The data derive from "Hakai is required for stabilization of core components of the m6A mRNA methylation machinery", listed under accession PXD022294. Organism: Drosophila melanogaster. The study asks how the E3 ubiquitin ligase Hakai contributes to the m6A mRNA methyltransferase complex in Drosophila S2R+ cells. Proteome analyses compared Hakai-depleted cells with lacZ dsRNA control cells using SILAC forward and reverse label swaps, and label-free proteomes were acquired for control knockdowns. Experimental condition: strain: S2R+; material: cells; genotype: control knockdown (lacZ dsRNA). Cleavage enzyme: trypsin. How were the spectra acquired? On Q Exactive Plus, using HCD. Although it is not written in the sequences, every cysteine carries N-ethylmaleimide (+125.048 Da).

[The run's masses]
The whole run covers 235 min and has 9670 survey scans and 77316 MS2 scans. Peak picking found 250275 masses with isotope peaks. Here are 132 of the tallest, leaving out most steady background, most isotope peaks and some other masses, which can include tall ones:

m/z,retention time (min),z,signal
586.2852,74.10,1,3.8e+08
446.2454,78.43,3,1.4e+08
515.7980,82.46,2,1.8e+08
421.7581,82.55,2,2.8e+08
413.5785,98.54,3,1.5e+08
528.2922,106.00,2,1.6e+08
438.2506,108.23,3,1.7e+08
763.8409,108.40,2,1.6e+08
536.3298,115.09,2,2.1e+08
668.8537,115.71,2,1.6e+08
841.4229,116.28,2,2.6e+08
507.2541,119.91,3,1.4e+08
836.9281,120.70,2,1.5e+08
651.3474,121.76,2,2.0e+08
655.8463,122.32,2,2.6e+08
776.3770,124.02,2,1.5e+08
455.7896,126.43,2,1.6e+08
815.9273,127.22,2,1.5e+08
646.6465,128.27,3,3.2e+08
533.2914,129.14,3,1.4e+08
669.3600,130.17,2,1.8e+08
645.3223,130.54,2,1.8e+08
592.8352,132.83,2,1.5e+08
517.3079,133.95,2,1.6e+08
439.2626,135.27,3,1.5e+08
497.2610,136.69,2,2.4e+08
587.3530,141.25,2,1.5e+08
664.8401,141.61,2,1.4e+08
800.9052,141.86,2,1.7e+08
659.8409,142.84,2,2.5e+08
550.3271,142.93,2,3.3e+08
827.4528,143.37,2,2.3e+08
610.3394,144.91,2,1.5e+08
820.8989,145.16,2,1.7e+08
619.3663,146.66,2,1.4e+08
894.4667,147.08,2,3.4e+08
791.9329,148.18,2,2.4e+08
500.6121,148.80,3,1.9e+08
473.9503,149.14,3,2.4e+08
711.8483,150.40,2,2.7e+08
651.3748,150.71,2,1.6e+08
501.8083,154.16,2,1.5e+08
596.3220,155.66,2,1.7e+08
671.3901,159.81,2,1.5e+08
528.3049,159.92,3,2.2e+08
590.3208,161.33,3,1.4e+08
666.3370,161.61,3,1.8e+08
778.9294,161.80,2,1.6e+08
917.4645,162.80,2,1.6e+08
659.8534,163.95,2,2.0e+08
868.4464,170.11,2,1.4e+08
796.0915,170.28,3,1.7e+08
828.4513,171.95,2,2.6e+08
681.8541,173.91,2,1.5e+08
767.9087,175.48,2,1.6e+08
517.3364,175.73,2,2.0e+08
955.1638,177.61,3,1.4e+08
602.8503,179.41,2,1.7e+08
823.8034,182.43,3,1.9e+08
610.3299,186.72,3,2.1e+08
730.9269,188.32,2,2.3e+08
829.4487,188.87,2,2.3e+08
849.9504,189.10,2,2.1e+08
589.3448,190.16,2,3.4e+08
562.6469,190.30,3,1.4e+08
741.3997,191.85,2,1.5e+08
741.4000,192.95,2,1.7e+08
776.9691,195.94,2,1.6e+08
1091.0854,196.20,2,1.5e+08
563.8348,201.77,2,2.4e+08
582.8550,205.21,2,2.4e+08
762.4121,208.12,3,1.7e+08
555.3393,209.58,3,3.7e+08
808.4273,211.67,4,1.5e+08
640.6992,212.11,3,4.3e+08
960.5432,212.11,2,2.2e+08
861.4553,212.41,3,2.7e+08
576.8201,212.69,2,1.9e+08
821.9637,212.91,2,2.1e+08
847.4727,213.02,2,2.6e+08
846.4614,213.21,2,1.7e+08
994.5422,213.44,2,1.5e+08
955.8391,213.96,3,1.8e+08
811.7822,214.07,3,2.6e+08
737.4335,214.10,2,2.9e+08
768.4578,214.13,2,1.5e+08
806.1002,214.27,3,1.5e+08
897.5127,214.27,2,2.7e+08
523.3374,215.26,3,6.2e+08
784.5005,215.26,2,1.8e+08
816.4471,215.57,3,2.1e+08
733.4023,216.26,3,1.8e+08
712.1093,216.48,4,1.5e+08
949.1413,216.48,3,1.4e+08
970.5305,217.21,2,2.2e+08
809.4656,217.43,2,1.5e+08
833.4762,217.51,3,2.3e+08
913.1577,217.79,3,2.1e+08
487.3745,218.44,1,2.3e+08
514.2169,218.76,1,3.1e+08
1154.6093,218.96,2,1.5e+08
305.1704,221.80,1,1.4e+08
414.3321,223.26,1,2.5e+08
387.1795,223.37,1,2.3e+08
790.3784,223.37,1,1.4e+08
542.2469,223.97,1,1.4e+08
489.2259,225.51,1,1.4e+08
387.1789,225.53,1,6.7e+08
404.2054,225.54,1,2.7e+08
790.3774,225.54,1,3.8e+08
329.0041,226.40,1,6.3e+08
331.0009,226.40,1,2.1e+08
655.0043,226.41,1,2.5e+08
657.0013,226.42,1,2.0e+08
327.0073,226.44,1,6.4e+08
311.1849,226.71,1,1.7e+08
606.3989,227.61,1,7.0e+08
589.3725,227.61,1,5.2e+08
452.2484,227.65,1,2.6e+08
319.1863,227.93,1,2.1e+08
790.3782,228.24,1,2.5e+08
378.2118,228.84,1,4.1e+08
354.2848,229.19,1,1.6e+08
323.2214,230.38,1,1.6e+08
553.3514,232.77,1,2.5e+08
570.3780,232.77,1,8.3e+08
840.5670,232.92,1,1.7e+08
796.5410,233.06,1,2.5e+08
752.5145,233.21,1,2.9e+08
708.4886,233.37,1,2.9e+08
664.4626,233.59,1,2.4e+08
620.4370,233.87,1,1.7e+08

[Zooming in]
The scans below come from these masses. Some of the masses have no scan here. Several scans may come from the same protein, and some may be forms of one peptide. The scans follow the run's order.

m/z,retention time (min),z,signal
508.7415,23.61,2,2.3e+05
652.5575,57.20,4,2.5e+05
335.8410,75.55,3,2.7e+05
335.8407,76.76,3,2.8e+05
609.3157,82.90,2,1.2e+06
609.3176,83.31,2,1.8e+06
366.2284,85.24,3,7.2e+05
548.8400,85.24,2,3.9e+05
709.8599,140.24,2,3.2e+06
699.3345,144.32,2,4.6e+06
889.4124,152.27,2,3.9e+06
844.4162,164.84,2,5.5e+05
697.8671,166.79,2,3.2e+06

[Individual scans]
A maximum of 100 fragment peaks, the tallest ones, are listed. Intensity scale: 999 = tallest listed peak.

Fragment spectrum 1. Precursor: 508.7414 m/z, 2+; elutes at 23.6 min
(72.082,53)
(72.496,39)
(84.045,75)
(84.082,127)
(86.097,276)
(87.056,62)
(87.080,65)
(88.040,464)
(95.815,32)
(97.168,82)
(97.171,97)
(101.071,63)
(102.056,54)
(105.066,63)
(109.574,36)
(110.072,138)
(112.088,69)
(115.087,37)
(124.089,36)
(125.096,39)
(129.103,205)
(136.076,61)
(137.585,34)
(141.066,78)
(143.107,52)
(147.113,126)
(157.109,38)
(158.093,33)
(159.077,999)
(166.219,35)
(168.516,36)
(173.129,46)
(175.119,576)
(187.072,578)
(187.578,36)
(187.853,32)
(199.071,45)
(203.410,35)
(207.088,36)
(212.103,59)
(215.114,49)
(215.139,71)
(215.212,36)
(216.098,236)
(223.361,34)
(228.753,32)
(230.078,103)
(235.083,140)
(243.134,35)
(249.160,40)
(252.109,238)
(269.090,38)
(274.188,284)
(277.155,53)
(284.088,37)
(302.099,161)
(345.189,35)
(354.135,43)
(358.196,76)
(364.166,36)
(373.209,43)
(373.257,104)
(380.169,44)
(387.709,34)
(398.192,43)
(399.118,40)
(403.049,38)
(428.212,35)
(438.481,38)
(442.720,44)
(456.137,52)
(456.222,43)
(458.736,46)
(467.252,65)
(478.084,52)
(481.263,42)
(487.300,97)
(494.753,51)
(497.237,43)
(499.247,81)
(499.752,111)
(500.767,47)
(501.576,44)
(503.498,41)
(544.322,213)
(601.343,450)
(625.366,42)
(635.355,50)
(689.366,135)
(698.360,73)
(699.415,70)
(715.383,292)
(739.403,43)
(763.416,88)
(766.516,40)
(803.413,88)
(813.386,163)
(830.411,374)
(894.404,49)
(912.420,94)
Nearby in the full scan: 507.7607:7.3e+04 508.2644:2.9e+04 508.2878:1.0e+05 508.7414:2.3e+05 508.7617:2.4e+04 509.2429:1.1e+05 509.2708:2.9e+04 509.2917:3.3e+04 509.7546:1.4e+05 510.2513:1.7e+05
Marked peaks:
* 175.119 = y1 +R
* 274.188 = y2 +V
* 373.257 = y3 +V
* 487.300 = y4 +N
* 544.322 = y5 +G
* 601.343 = y6 +G
* 715.383 = y7 +N
* 358.196 = y7^2+
* 830.411 = y8 +D
* 187.072 = b2 +DA
* 302.099 = b3 +D
* 157.109 = y1-H2O
* 158.093 = y1-NH3
* 698.360 = y7-NH3
* 813.386 = y8-NH3
* 284.088 = b3-H2O
* 399.118 = b4-NH3
* 456.137 = b5-NH3
* 88.040 = a1
* 159.077 = a2
* 230.078 = int. DN
* 72.082 = immonium V
* 87.056 = immonium N
* 112.088 = immonium R-NH3
Sequence: DADNGGNVVR [very strong, 99%]

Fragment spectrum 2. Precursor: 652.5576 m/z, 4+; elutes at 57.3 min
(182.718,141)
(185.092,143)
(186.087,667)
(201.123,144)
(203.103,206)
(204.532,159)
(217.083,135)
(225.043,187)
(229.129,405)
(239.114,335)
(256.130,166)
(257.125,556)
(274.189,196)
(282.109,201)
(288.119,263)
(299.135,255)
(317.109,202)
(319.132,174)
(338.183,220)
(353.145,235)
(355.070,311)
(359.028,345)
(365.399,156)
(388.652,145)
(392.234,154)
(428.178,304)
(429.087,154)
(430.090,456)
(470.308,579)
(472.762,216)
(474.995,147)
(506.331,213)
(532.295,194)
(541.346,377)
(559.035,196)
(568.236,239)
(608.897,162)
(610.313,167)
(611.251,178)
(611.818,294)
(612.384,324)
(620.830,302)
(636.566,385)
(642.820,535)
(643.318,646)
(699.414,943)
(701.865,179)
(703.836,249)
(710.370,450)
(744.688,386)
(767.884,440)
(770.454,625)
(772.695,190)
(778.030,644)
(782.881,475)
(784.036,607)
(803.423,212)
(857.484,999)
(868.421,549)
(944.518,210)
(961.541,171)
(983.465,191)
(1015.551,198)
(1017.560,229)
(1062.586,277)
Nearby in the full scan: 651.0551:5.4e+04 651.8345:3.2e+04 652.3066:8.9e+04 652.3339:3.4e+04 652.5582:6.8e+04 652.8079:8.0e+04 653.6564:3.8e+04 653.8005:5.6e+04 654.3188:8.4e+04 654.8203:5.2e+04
Marked peaks:
* 1062.586 = y10
* 710.370 = y13^2+ +IDE
* 767.884 = y14^2+ +D
* 868.421 = y16^2+ +SN
* 983.465 = y18^2+ +TE
* 784.036 = y22^3+
* 186.087 = b3 +AGG
* 257.125 = b4 +A
* 239.114 = b4-H2O
* 229.129 = a4
* 256.130 = int. PGT
* 288.119 = int. GTE
* 317.109 = int. SND
Sequence: AGGAPGTETESNDIDETGSDEKVAKK at M+1 [strong, 90%]

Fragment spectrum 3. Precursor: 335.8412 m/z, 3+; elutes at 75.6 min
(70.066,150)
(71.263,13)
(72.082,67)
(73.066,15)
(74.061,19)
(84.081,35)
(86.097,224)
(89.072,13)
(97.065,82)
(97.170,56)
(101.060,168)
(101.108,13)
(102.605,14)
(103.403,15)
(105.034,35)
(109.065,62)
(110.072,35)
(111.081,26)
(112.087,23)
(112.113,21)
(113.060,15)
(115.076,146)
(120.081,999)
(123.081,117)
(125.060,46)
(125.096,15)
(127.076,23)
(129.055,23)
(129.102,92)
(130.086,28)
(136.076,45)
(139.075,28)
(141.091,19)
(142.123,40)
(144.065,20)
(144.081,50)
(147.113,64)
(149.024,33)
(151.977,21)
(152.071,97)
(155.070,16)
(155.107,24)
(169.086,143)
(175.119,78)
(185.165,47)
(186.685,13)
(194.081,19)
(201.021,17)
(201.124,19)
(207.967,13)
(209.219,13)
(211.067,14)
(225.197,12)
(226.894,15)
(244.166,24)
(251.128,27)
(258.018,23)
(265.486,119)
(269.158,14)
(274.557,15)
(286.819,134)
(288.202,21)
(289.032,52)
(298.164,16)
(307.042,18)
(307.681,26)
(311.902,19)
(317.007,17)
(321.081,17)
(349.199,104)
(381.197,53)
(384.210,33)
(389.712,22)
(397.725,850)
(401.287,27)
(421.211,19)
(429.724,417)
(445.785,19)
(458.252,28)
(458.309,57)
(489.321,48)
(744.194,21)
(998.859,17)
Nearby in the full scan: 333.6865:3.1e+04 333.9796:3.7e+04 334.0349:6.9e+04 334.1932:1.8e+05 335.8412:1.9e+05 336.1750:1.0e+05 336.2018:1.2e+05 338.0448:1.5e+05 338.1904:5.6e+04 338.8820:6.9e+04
Marked peaks:
* 175.119 = y1 +R
* 458.252 = y3 +PW
* 307.681 = y4^2+ +R
* 381.197 = y5^2+ +M(+15.99)
* 429.724 = y6^2+ +P
* 286.819 = y6^3+
* 349.199 = y5-CH4SO^2+
* 397.725 = y6-CH4SO^2+
* 421.211 = y6-NH3^2+
* 70.066 = immonium P
* 112.087 = immonium R-NH3
* 120.081 = immonium F
Sequence: FPM(+15.99)RPWR [moderate, 80%] or something else [very weak, 20%]

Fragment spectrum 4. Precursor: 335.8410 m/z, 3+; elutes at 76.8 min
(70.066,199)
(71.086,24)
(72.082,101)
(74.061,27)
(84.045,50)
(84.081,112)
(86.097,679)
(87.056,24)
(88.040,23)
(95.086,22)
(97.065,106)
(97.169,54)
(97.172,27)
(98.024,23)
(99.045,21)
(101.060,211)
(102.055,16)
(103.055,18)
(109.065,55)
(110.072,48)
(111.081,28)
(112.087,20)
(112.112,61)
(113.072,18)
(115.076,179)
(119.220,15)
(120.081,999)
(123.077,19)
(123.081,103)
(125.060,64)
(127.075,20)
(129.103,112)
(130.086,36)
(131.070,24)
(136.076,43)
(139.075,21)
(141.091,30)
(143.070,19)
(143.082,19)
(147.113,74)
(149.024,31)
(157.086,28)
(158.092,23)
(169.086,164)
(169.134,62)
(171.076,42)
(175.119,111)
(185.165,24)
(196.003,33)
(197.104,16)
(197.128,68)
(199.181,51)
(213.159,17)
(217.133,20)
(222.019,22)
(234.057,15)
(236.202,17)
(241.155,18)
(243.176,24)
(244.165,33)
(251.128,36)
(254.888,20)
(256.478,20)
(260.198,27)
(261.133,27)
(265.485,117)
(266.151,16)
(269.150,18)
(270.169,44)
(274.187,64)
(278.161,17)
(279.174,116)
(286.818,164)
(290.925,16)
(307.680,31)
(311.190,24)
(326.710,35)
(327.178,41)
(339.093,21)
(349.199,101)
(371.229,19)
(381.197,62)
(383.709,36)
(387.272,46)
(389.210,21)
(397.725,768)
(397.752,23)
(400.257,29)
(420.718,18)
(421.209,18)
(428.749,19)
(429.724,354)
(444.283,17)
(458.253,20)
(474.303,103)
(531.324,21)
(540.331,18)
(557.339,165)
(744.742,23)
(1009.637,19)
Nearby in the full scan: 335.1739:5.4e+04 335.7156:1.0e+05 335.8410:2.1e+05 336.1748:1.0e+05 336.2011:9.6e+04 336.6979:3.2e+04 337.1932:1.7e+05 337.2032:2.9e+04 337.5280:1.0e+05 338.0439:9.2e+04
Marked peaks:
* 175.119 = y1 +R
* 458.253 = y3 +PW
* 307.680 = y4^2+ +R
* 381.197 = y5^2+ +M(+15.99)
* 429.724 = y6^2+ +P
* 286.818 = y6^3+
* 158.092 = y1-NH3
* 349.199 = y5-CH4SO^2+
* 397.725 = y6-CH4SO^2+
* 421.209 = y6-NH3^2+
* 217.133 = a2
* 70.066 = immonium P
* 112.087 = immonium R-NH3
* 120.081 = immonium F
Sequence: FPM(+15.99)RPWR [strong, 85%] or something else [very weak, 15%]

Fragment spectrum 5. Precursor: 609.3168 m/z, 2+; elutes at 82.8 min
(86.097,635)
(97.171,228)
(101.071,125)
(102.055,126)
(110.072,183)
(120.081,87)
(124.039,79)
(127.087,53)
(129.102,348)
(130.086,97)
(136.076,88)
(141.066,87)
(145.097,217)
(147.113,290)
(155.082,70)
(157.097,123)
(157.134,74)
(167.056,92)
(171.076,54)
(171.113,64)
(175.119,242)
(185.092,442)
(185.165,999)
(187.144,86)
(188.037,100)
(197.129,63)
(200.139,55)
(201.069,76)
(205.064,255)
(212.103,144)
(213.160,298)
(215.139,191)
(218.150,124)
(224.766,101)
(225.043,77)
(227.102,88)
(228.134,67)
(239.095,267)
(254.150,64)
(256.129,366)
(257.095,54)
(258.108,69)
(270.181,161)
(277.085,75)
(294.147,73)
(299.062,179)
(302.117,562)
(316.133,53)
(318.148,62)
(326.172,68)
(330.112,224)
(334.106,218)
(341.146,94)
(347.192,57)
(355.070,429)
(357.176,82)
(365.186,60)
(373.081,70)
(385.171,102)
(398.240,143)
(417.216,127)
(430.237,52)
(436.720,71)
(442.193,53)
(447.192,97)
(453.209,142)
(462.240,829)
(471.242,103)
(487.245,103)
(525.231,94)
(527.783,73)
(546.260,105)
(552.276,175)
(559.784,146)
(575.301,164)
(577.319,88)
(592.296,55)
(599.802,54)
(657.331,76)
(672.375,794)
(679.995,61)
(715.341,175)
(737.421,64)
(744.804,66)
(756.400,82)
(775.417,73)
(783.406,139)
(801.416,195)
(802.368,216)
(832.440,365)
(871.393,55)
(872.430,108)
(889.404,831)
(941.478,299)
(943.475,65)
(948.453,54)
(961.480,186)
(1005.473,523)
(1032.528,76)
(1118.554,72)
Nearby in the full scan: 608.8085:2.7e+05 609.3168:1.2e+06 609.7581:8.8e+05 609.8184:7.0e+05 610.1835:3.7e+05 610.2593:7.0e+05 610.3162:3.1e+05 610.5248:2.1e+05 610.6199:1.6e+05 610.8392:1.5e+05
Marked peaks:
* 147.113 = y1 +K
* 294.147 = y2 +M(+15.99)
* 365.186 = y3 +A
* 462.240 = y4 +P
* 672.375 = y6 +PL
* 801.416 = y7 +E
* 948.453 = y8 +M(+15.99)
* 1005.473 = y9 +G
* 1118.554 = y10 +L
* 559.784 = y10^2+
* 213.160 = b2 +VL
* 270.181 = b3 +G
* 417.216 = b4 +M(+15.99)
* 546.260 = b5 +E
* 756.400 = b7 +PL
* 129.102 = y1-H2O
* 130.086 = y1-NH3
* 398.240 = y4-CH4SO
* 737.421 = y7-CH4SO
* 783.406 = y7-H2O
* 941.478 = y9-CH4SO
* 527.783 = y10-CH4SO^2+
* 185.165 = a2
* 577.319 = parent-CH4SO^2+
* 316.133 = int. PAM(+15.99)
* 318.148 = int. LGM(+15.99)
* 334.106 = int. GM(+15.99)E
* 447.192 = int. LGM(+15.99)E
* 86.097 = immonium L/I
* 102.055 = immonium E
Sequence: VLGM(+15.99)EPLPAM(+15.99)K [very strong, 99%]
Apparently also in the isolation window: TCSSYVYDR [z=2] - y1 175.119, b2 330.112, y3 453.209, y4 552.276, y5 715.341, y6 802.368, y7 889.404

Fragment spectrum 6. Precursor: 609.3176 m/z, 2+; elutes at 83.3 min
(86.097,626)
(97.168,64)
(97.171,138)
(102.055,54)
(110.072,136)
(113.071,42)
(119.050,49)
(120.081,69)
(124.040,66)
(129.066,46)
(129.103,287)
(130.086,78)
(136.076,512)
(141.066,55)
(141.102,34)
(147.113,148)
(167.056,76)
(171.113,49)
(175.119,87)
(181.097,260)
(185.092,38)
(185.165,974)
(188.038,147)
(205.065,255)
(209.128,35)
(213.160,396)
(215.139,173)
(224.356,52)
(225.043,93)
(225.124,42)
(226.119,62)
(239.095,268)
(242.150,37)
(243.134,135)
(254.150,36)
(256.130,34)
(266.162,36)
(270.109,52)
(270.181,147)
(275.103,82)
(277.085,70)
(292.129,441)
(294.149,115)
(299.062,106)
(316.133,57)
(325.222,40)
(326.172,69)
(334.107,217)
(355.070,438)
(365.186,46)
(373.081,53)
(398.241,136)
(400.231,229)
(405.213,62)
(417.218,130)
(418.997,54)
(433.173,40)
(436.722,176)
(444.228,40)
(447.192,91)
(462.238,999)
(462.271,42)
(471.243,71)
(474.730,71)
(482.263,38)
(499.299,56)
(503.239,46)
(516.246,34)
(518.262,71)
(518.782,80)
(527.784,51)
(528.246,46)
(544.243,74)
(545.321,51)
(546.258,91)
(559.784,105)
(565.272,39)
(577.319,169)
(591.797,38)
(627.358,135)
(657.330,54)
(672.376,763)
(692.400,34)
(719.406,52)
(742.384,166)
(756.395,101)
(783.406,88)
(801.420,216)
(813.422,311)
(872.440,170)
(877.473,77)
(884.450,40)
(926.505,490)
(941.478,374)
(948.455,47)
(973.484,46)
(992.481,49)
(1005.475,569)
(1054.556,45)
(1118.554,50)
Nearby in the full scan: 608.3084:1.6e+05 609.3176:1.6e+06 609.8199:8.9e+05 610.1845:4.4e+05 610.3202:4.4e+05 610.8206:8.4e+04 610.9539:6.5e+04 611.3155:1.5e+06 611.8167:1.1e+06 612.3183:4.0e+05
Same precursor as scan 5. Shared peaks include scan 5's y3, y4, y6, y7, y8, y9, y10 and y10^2+.
Marked peaks:
* 147.113 = y1 +K
* 294.149 = y2 +M(+15.99)
* 365.186 = y3 +A
* 462.238 = y4 +P
* 672.376 = y6 +PL
* 801.420 = y7 +E
* 948.455 = y8 +M(+15.99)
* 474.730 = y8^2+
* 1005.475 = y9 +G
* 503.239 = y9^2+
* 1118.554 = y10 +L
* 559.784 = y10^2+
* 213.160 = b2 +VL
* 270.181 = b3 +G
* 417.218 = b4 +M(+15.99)
* 546.258 = b5 +E
* 756.395 = b7 +PL
* 129.103 = y1-H2O
* 130.086 = y1-NH3
* 398.241 = y4-CH4SO
* 444.228 = y4-H2O
* 783.406 = y7-H2O
* 884.450 = y8-CH4SO
* 941.478 = y9-CH4SO
* 471.243 = y9-CH4SO^2+
* 1054.556 = y10-CH4SO
* 527.784 = y10-CH4SO^2+
* 482.263 = b5-CH4SO
* 528.246 = b5-H2O
* 692.400 = b7-CH4SO
* 185.165 = a2
* 518.262 = a5
* 577.319 = parent-CH4SO^2+
* 171.113 = int. LG
* 205.065 = int. GM(+15.99)
* 277.085 = int. M(+15.99)E
* 316.133 = int. PAM(+15.99)
* 334.107 = int. GM(+15.99)E
* 447.192 = int. LGM(+15.99)E
* 86.097 = immonium L/I
* 102.055 = immonium E
Sequence: VLGM(+15.99)EPLPAM(+15.99)K [very strong, 99%]

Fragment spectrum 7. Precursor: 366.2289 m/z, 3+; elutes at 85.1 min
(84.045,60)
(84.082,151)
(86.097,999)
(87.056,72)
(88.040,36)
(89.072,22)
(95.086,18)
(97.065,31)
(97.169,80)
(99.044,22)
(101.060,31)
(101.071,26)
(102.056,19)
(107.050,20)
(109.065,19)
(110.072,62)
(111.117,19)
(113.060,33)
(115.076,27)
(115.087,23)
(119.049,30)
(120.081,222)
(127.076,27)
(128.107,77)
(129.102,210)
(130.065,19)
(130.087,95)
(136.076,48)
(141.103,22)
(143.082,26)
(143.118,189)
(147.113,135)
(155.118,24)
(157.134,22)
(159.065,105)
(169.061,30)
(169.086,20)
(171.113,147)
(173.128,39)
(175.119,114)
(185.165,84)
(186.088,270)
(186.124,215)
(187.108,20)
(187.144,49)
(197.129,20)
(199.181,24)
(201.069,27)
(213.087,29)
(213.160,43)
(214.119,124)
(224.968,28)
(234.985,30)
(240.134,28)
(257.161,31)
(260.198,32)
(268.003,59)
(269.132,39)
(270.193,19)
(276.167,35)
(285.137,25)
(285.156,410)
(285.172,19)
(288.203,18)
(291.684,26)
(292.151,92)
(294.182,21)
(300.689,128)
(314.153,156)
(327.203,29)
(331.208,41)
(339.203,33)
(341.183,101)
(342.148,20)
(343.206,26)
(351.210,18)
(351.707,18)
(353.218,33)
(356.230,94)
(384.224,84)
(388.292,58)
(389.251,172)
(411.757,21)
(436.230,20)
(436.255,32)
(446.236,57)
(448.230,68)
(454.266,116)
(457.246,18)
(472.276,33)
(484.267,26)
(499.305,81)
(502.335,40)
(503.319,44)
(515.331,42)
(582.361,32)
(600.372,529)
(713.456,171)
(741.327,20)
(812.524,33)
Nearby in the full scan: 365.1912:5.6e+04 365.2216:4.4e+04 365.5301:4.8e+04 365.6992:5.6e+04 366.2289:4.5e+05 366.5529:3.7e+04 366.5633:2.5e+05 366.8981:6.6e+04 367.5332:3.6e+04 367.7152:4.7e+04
Marked peaks:
* 147.113 = y1 +K
* 260.198 = y2 +L
* 388.292 = y3 +K
* 503.319 = y4 +D
* 600.372 = y5 +P
* 300.689 = y5^2+
* 713.456 = y6 +L
* 812.524 = y7 +V
* 499.305 = y9^2+ +AN
* 171.113 = b2 +VA
* 285.156 = b3 +N
* 384.224 = b4 +V
* 129.102 = y1-H2O
* 130.087 = y1-NH3
* 582.361 = y5-H2O
* 291.684 = y5-H2O^2+
* 143.118 = a2
* 257.161 = a3
* 356.230 = a4
* 185.165 = int. VL-CO
* 186.088 = int. AN
* 186.124 = int. NV-CO
* 213.087 = int. PD
* 213.160 = int. VL
* 214.119 = int. NV
* 327.203 = int. NVL
* 341.183 = int. PDK
* 454.266 = int. LPDK
* 84.082 = immonium K-NH3
* 86.097 = immonium L/I
* 87.056 = immonium N
* 88.040 = immonium D
Sequence: VANVLPDKLK [very strong, 99%]

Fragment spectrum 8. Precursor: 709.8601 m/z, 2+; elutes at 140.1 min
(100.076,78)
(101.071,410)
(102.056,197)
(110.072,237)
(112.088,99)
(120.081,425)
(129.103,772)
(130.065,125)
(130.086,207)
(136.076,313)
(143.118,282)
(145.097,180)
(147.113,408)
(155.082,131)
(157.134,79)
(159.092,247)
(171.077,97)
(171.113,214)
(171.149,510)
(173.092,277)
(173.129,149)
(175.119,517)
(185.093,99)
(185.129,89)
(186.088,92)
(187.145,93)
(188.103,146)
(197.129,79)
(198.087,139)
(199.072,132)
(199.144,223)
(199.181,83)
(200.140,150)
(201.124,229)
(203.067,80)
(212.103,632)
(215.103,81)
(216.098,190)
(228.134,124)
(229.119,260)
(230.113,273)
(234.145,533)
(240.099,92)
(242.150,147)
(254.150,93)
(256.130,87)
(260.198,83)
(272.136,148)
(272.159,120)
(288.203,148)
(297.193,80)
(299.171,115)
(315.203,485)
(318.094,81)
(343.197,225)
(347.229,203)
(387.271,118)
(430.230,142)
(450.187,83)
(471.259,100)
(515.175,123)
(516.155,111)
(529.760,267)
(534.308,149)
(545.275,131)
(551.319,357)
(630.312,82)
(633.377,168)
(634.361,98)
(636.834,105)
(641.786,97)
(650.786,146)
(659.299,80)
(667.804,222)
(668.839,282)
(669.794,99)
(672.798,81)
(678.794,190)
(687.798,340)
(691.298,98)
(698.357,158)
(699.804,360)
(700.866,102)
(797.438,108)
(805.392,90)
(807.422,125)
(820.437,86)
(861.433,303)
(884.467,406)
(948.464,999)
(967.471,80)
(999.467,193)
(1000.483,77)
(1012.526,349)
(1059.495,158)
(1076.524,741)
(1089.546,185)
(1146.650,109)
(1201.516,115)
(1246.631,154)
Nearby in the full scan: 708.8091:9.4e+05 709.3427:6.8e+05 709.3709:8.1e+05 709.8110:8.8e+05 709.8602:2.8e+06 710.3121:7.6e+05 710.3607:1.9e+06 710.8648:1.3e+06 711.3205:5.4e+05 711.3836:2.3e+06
Marked peaks:
* 175.119 = y1 +R
* 288.203 = y2 +I
* 387.271 = y3 +V
* 534.308 = y4 +M(+15.99)
* 633.377 = y5 +V
* 861.433 = y6 +C
* 948.464 = y7 +S
* 1076.524 = y8 +Q
* 1246.631 = y10 +GL
* 173.092 = b2 +AT
* 230.113 = b3 +G
* 343.197 = b4 +L
* 471.259 = b5 +Q
* 797.438 = y6-CH4SO
* 884.467 = y7-CH4SO
* 1012.526 = y8-CH4SO
* 1059.495 = y8-NH3
* 529.760 = y8-H2O^2+
* 155.082 = b2-H2O
* 212.103 = b3-H2O
* 145.097 = a2
* 315.203 = a4
* 254.150 = int. TGL-H2O
* 272.159 = int. TGL
* 299.171 = int. GLQ
* 101.071 = immonium Q
* 112.088 = immonium R-NH3
Sequence: ATGLQSCVM(+15.99)VIR [very strong, 99%]

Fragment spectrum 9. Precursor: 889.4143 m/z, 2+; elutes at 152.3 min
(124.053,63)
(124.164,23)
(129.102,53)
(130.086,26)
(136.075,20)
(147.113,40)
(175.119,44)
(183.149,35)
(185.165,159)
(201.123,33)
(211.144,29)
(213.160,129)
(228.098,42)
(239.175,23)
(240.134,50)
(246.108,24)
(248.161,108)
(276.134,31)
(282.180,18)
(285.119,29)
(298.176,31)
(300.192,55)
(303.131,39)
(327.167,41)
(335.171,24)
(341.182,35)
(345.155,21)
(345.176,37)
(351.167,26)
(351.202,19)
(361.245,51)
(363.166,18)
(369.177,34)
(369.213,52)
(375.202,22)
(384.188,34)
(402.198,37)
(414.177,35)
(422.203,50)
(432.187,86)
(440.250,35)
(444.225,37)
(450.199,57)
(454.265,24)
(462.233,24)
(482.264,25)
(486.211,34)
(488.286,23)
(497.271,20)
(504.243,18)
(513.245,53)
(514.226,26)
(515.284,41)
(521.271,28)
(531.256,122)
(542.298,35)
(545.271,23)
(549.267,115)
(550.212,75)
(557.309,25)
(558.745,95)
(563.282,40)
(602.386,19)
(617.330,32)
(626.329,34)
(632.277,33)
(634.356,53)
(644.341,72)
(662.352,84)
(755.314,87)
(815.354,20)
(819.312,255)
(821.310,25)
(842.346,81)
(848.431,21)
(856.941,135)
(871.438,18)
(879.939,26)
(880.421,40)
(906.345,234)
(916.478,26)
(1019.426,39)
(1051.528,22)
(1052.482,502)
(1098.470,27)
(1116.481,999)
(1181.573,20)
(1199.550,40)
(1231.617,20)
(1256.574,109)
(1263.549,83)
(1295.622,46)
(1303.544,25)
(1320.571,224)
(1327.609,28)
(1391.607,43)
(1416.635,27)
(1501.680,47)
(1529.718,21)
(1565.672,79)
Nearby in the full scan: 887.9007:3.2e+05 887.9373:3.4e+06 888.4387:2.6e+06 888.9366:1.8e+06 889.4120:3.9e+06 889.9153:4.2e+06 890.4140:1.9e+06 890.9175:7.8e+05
Marked peaks:
* 175.119 = y1 +R
* 550.212 = y3 +CM(+15.99)
* 819.312 = y6 +PGD
* 906.345 = y7 +S
* 1019.426 = y8 +I
* 1116.481 = y9 +P
* 558.745 = y9^2+
* 1263.549 = y10 +F
* 632.277 = y10^2+
* 1320.571 = y11 +G
* 1391.607 = y12 +A
* 1565.672 = y14 +SS
* 213.160 = b2 +VI
* 300.192 = b3 +S
* 515.284 = b6 +SAG
* 662.352 = b7 +F
* 486.211 = y3-CH4SO
* 755.314 = y6-CH4SO
* 842.346 = y7-CH4SO
* 1052.482 = y9-CH4SO
* 1098.470 = y9-H2O
* 1199.550 = y10-CH4SO
* 1256.574 = y11-CH4SO
* 1303.544 = y11-NH3
* 1327.609 = y12-CH4SO
* 1501.680 = y14-CH4SO
* 282.180 = b3-H2O
* 369.213 = b4-H2O
* 440.250 = b5-H2O
* 497.271 = b6-H2O
* 644.341 = b7-H2O
* 185.165 = a2
* 634.356 = a7
* 183.149 = int. PI-CO
* 201.123 = int. IS
* 211.144 = int. PI
* 228.098 = int. SSA-H2O
* 246.108 = int. SSA
* 276.134 = int. AGF
* 298.176 = int. PIS
* 303.131 = int. SSAG
* 363.166 = int. SAGF
Sequence: VISSAGFPISPGDCM(+15.99)R [very strong, 99%]

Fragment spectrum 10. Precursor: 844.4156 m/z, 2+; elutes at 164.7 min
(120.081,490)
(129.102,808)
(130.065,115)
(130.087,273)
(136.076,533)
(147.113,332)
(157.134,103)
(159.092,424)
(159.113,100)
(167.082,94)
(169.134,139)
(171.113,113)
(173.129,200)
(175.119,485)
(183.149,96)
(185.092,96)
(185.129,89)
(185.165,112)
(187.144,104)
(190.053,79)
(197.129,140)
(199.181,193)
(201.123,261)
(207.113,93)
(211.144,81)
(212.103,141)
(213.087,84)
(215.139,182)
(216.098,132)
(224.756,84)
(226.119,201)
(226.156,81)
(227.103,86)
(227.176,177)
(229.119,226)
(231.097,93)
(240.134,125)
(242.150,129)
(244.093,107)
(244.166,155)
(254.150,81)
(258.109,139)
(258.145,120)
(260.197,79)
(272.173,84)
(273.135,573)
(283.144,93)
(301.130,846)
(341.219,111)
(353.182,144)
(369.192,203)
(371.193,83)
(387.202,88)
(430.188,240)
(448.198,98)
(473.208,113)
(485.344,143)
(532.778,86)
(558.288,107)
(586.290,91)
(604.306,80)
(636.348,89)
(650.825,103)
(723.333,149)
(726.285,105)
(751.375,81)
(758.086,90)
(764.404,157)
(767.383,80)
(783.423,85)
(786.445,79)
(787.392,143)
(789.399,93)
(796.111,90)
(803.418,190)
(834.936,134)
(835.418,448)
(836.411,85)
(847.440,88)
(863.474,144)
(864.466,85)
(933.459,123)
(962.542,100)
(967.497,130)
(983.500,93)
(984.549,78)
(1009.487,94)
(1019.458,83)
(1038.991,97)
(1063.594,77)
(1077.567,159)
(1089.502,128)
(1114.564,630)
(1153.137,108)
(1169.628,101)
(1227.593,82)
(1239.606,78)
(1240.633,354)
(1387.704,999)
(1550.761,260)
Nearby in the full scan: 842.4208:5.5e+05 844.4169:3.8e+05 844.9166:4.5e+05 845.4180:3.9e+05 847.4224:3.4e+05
Marked peaks:
* 175.119 = y1 +R
* 636.348 = y5
* 764.404 = y6 +Q
* 863.474 = y7 +V
* 962.542 = y8 +V
* 1077.567 = y9 +D
* 1240.633 = y10 +Y
* 1387.704 = y11 +F
* 1550.761 = y12 +Y
* 301.130 = b2 +HY
* 448.198 = b3 +F
* 726.285 = b5 +YD
* 430.188 = b3-H2O
* 273.135 = a2
* 835.418 = parent-H2O^2+
* 120.081 = immonium F
* 136.076 = immonium Y
Sequence: HYFYDVVQAYVQR [very strong, 99%]

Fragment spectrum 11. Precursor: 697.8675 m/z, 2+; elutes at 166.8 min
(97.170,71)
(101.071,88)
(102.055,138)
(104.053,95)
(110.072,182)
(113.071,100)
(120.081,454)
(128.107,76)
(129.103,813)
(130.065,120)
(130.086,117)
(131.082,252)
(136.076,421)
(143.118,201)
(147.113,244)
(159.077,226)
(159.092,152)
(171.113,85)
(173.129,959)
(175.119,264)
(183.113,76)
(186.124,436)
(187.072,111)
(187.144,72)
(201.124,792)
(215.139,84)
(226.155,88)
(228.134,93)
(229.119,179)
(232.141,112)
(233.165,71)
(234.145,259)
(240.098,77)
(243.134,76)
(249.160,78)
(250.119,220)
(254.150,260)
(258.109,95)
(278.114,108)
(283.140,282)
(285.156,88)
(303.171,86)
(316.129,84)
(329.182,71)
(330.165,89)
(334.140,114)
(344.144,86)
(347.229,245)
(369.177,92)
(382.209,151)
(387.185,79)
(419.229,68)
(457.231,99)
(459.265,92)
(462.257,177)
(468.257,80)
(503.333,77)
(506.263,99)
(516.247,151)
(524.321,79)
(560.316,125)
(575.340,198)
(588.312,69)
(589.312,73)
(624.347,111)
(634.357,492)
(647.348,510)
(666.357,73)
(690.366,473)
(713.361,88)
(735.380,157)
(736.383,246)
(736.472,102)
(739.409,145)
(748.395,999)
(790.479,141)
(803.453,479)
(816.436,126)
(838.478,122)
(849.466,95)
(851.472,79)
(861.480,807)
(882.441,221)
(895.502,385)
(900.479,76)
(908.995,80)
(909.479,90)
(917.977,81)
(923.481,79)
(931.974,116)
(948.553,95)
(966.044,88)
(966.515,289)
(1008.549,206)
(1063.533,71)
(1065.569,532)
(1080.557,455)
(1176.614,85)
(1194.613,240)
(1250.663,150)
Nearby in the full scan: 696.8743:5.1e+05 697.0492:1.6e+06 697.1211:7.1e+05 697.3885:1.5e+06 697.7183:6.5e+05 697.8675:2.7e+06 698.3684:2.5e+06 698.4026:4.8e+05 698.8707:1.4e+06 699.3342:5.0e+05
Marked peaks:
* 175.119 = y1 +R
* 232.141 = y2 +G
* 459.265 = y4 +NL
* 560.316 = y5 +T
* 861.480 = y8 +LTS
* 1008.549 = y9 +F
* 1065.569 = y10 +G
* 1194.613 = y11 +E
* 201.124 = b2 +SL
* 330.165 = b3 +E
* 387.185 = b4 +G
* 748.395 = b7 +FLT
* 183.113 = b2-H2O
* 369.177 = b4-H2O
* 516.247 = b5-H2O
* 173.129 = a2
* 285.156 = int. NLG
* 316.129 = int. EGF-H2O
* 334.140 = int. EGF
* 419.229 = int. GFLT
* 102.055 = immonium E
* 120.081 = immonium F
Sequence: SLEGFLTSTNLGR [very strong, 99%]
Apparently also in the isolation window: GTIGKPGQVGINYLDLDLSK [z=3] - y1 147.113, b2 159.077, y2 234.145, b4 329.182, y3 347.229, y4 462.257, y5 575.340, y6 690.366, b8 739.409, y7 803.453, b9 838.478, b10 895.502, y8 966.515, y9 1080.557, y11 1250.663

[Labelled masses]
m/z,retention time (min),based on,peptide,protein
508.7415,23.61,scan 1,DADNGGNVVR,Zn72D
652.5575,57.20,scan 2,AGGAPGTETESNDIDETGSDEKVAKK at M+1,Zn72D
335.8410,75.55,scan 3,FPM(+15.99)RPWR (uncertain),"Zn72D, if the peptide is right"
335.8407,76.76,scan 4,FPM(+15.99)RPWR,Zn72D
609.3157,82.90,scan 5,VLGM(+15.99)EPLPAM(+15.99)K,Zn72D
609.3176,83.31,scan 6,VLGM(+15.99)EPLPAM(+15.99)K,Zn72D
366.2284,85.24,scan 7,VANVLPDKLK,Zn72D
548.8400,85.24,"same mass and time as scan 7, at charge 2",VANVLPDKLK,Zn72D
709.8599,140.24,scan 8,ATGLQSCVM(+15.99)VIR,Zn72D
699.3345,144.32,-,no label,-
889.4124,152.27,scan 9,VISSAGFPISPGDCM(+15.99)R,Zn72D
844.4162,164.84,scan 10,HYFYDVVQAYVQR,Spg11
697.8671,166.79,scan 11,SLEGFLTSTNLGR,Spg11

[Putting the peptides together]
- Scans 1, 2, 4, 5, 6, 7, 8 and 9: 7 peptides of Zinc-finger protein at 72D, isoform B (Zn72D, Q86BI3). These scans cover residues 567-576, 617-626, 708-719, 746-761, 820-837 and 849-874 of its 884 residues. Scan 3 may belong here too.
- Scans 10 and 11: 2 peptides of Uncharacterized protein, isoform B (Spg11, Q9W1Y8). These scans cover residues 57-69 and 393-405 of its 1815 residues.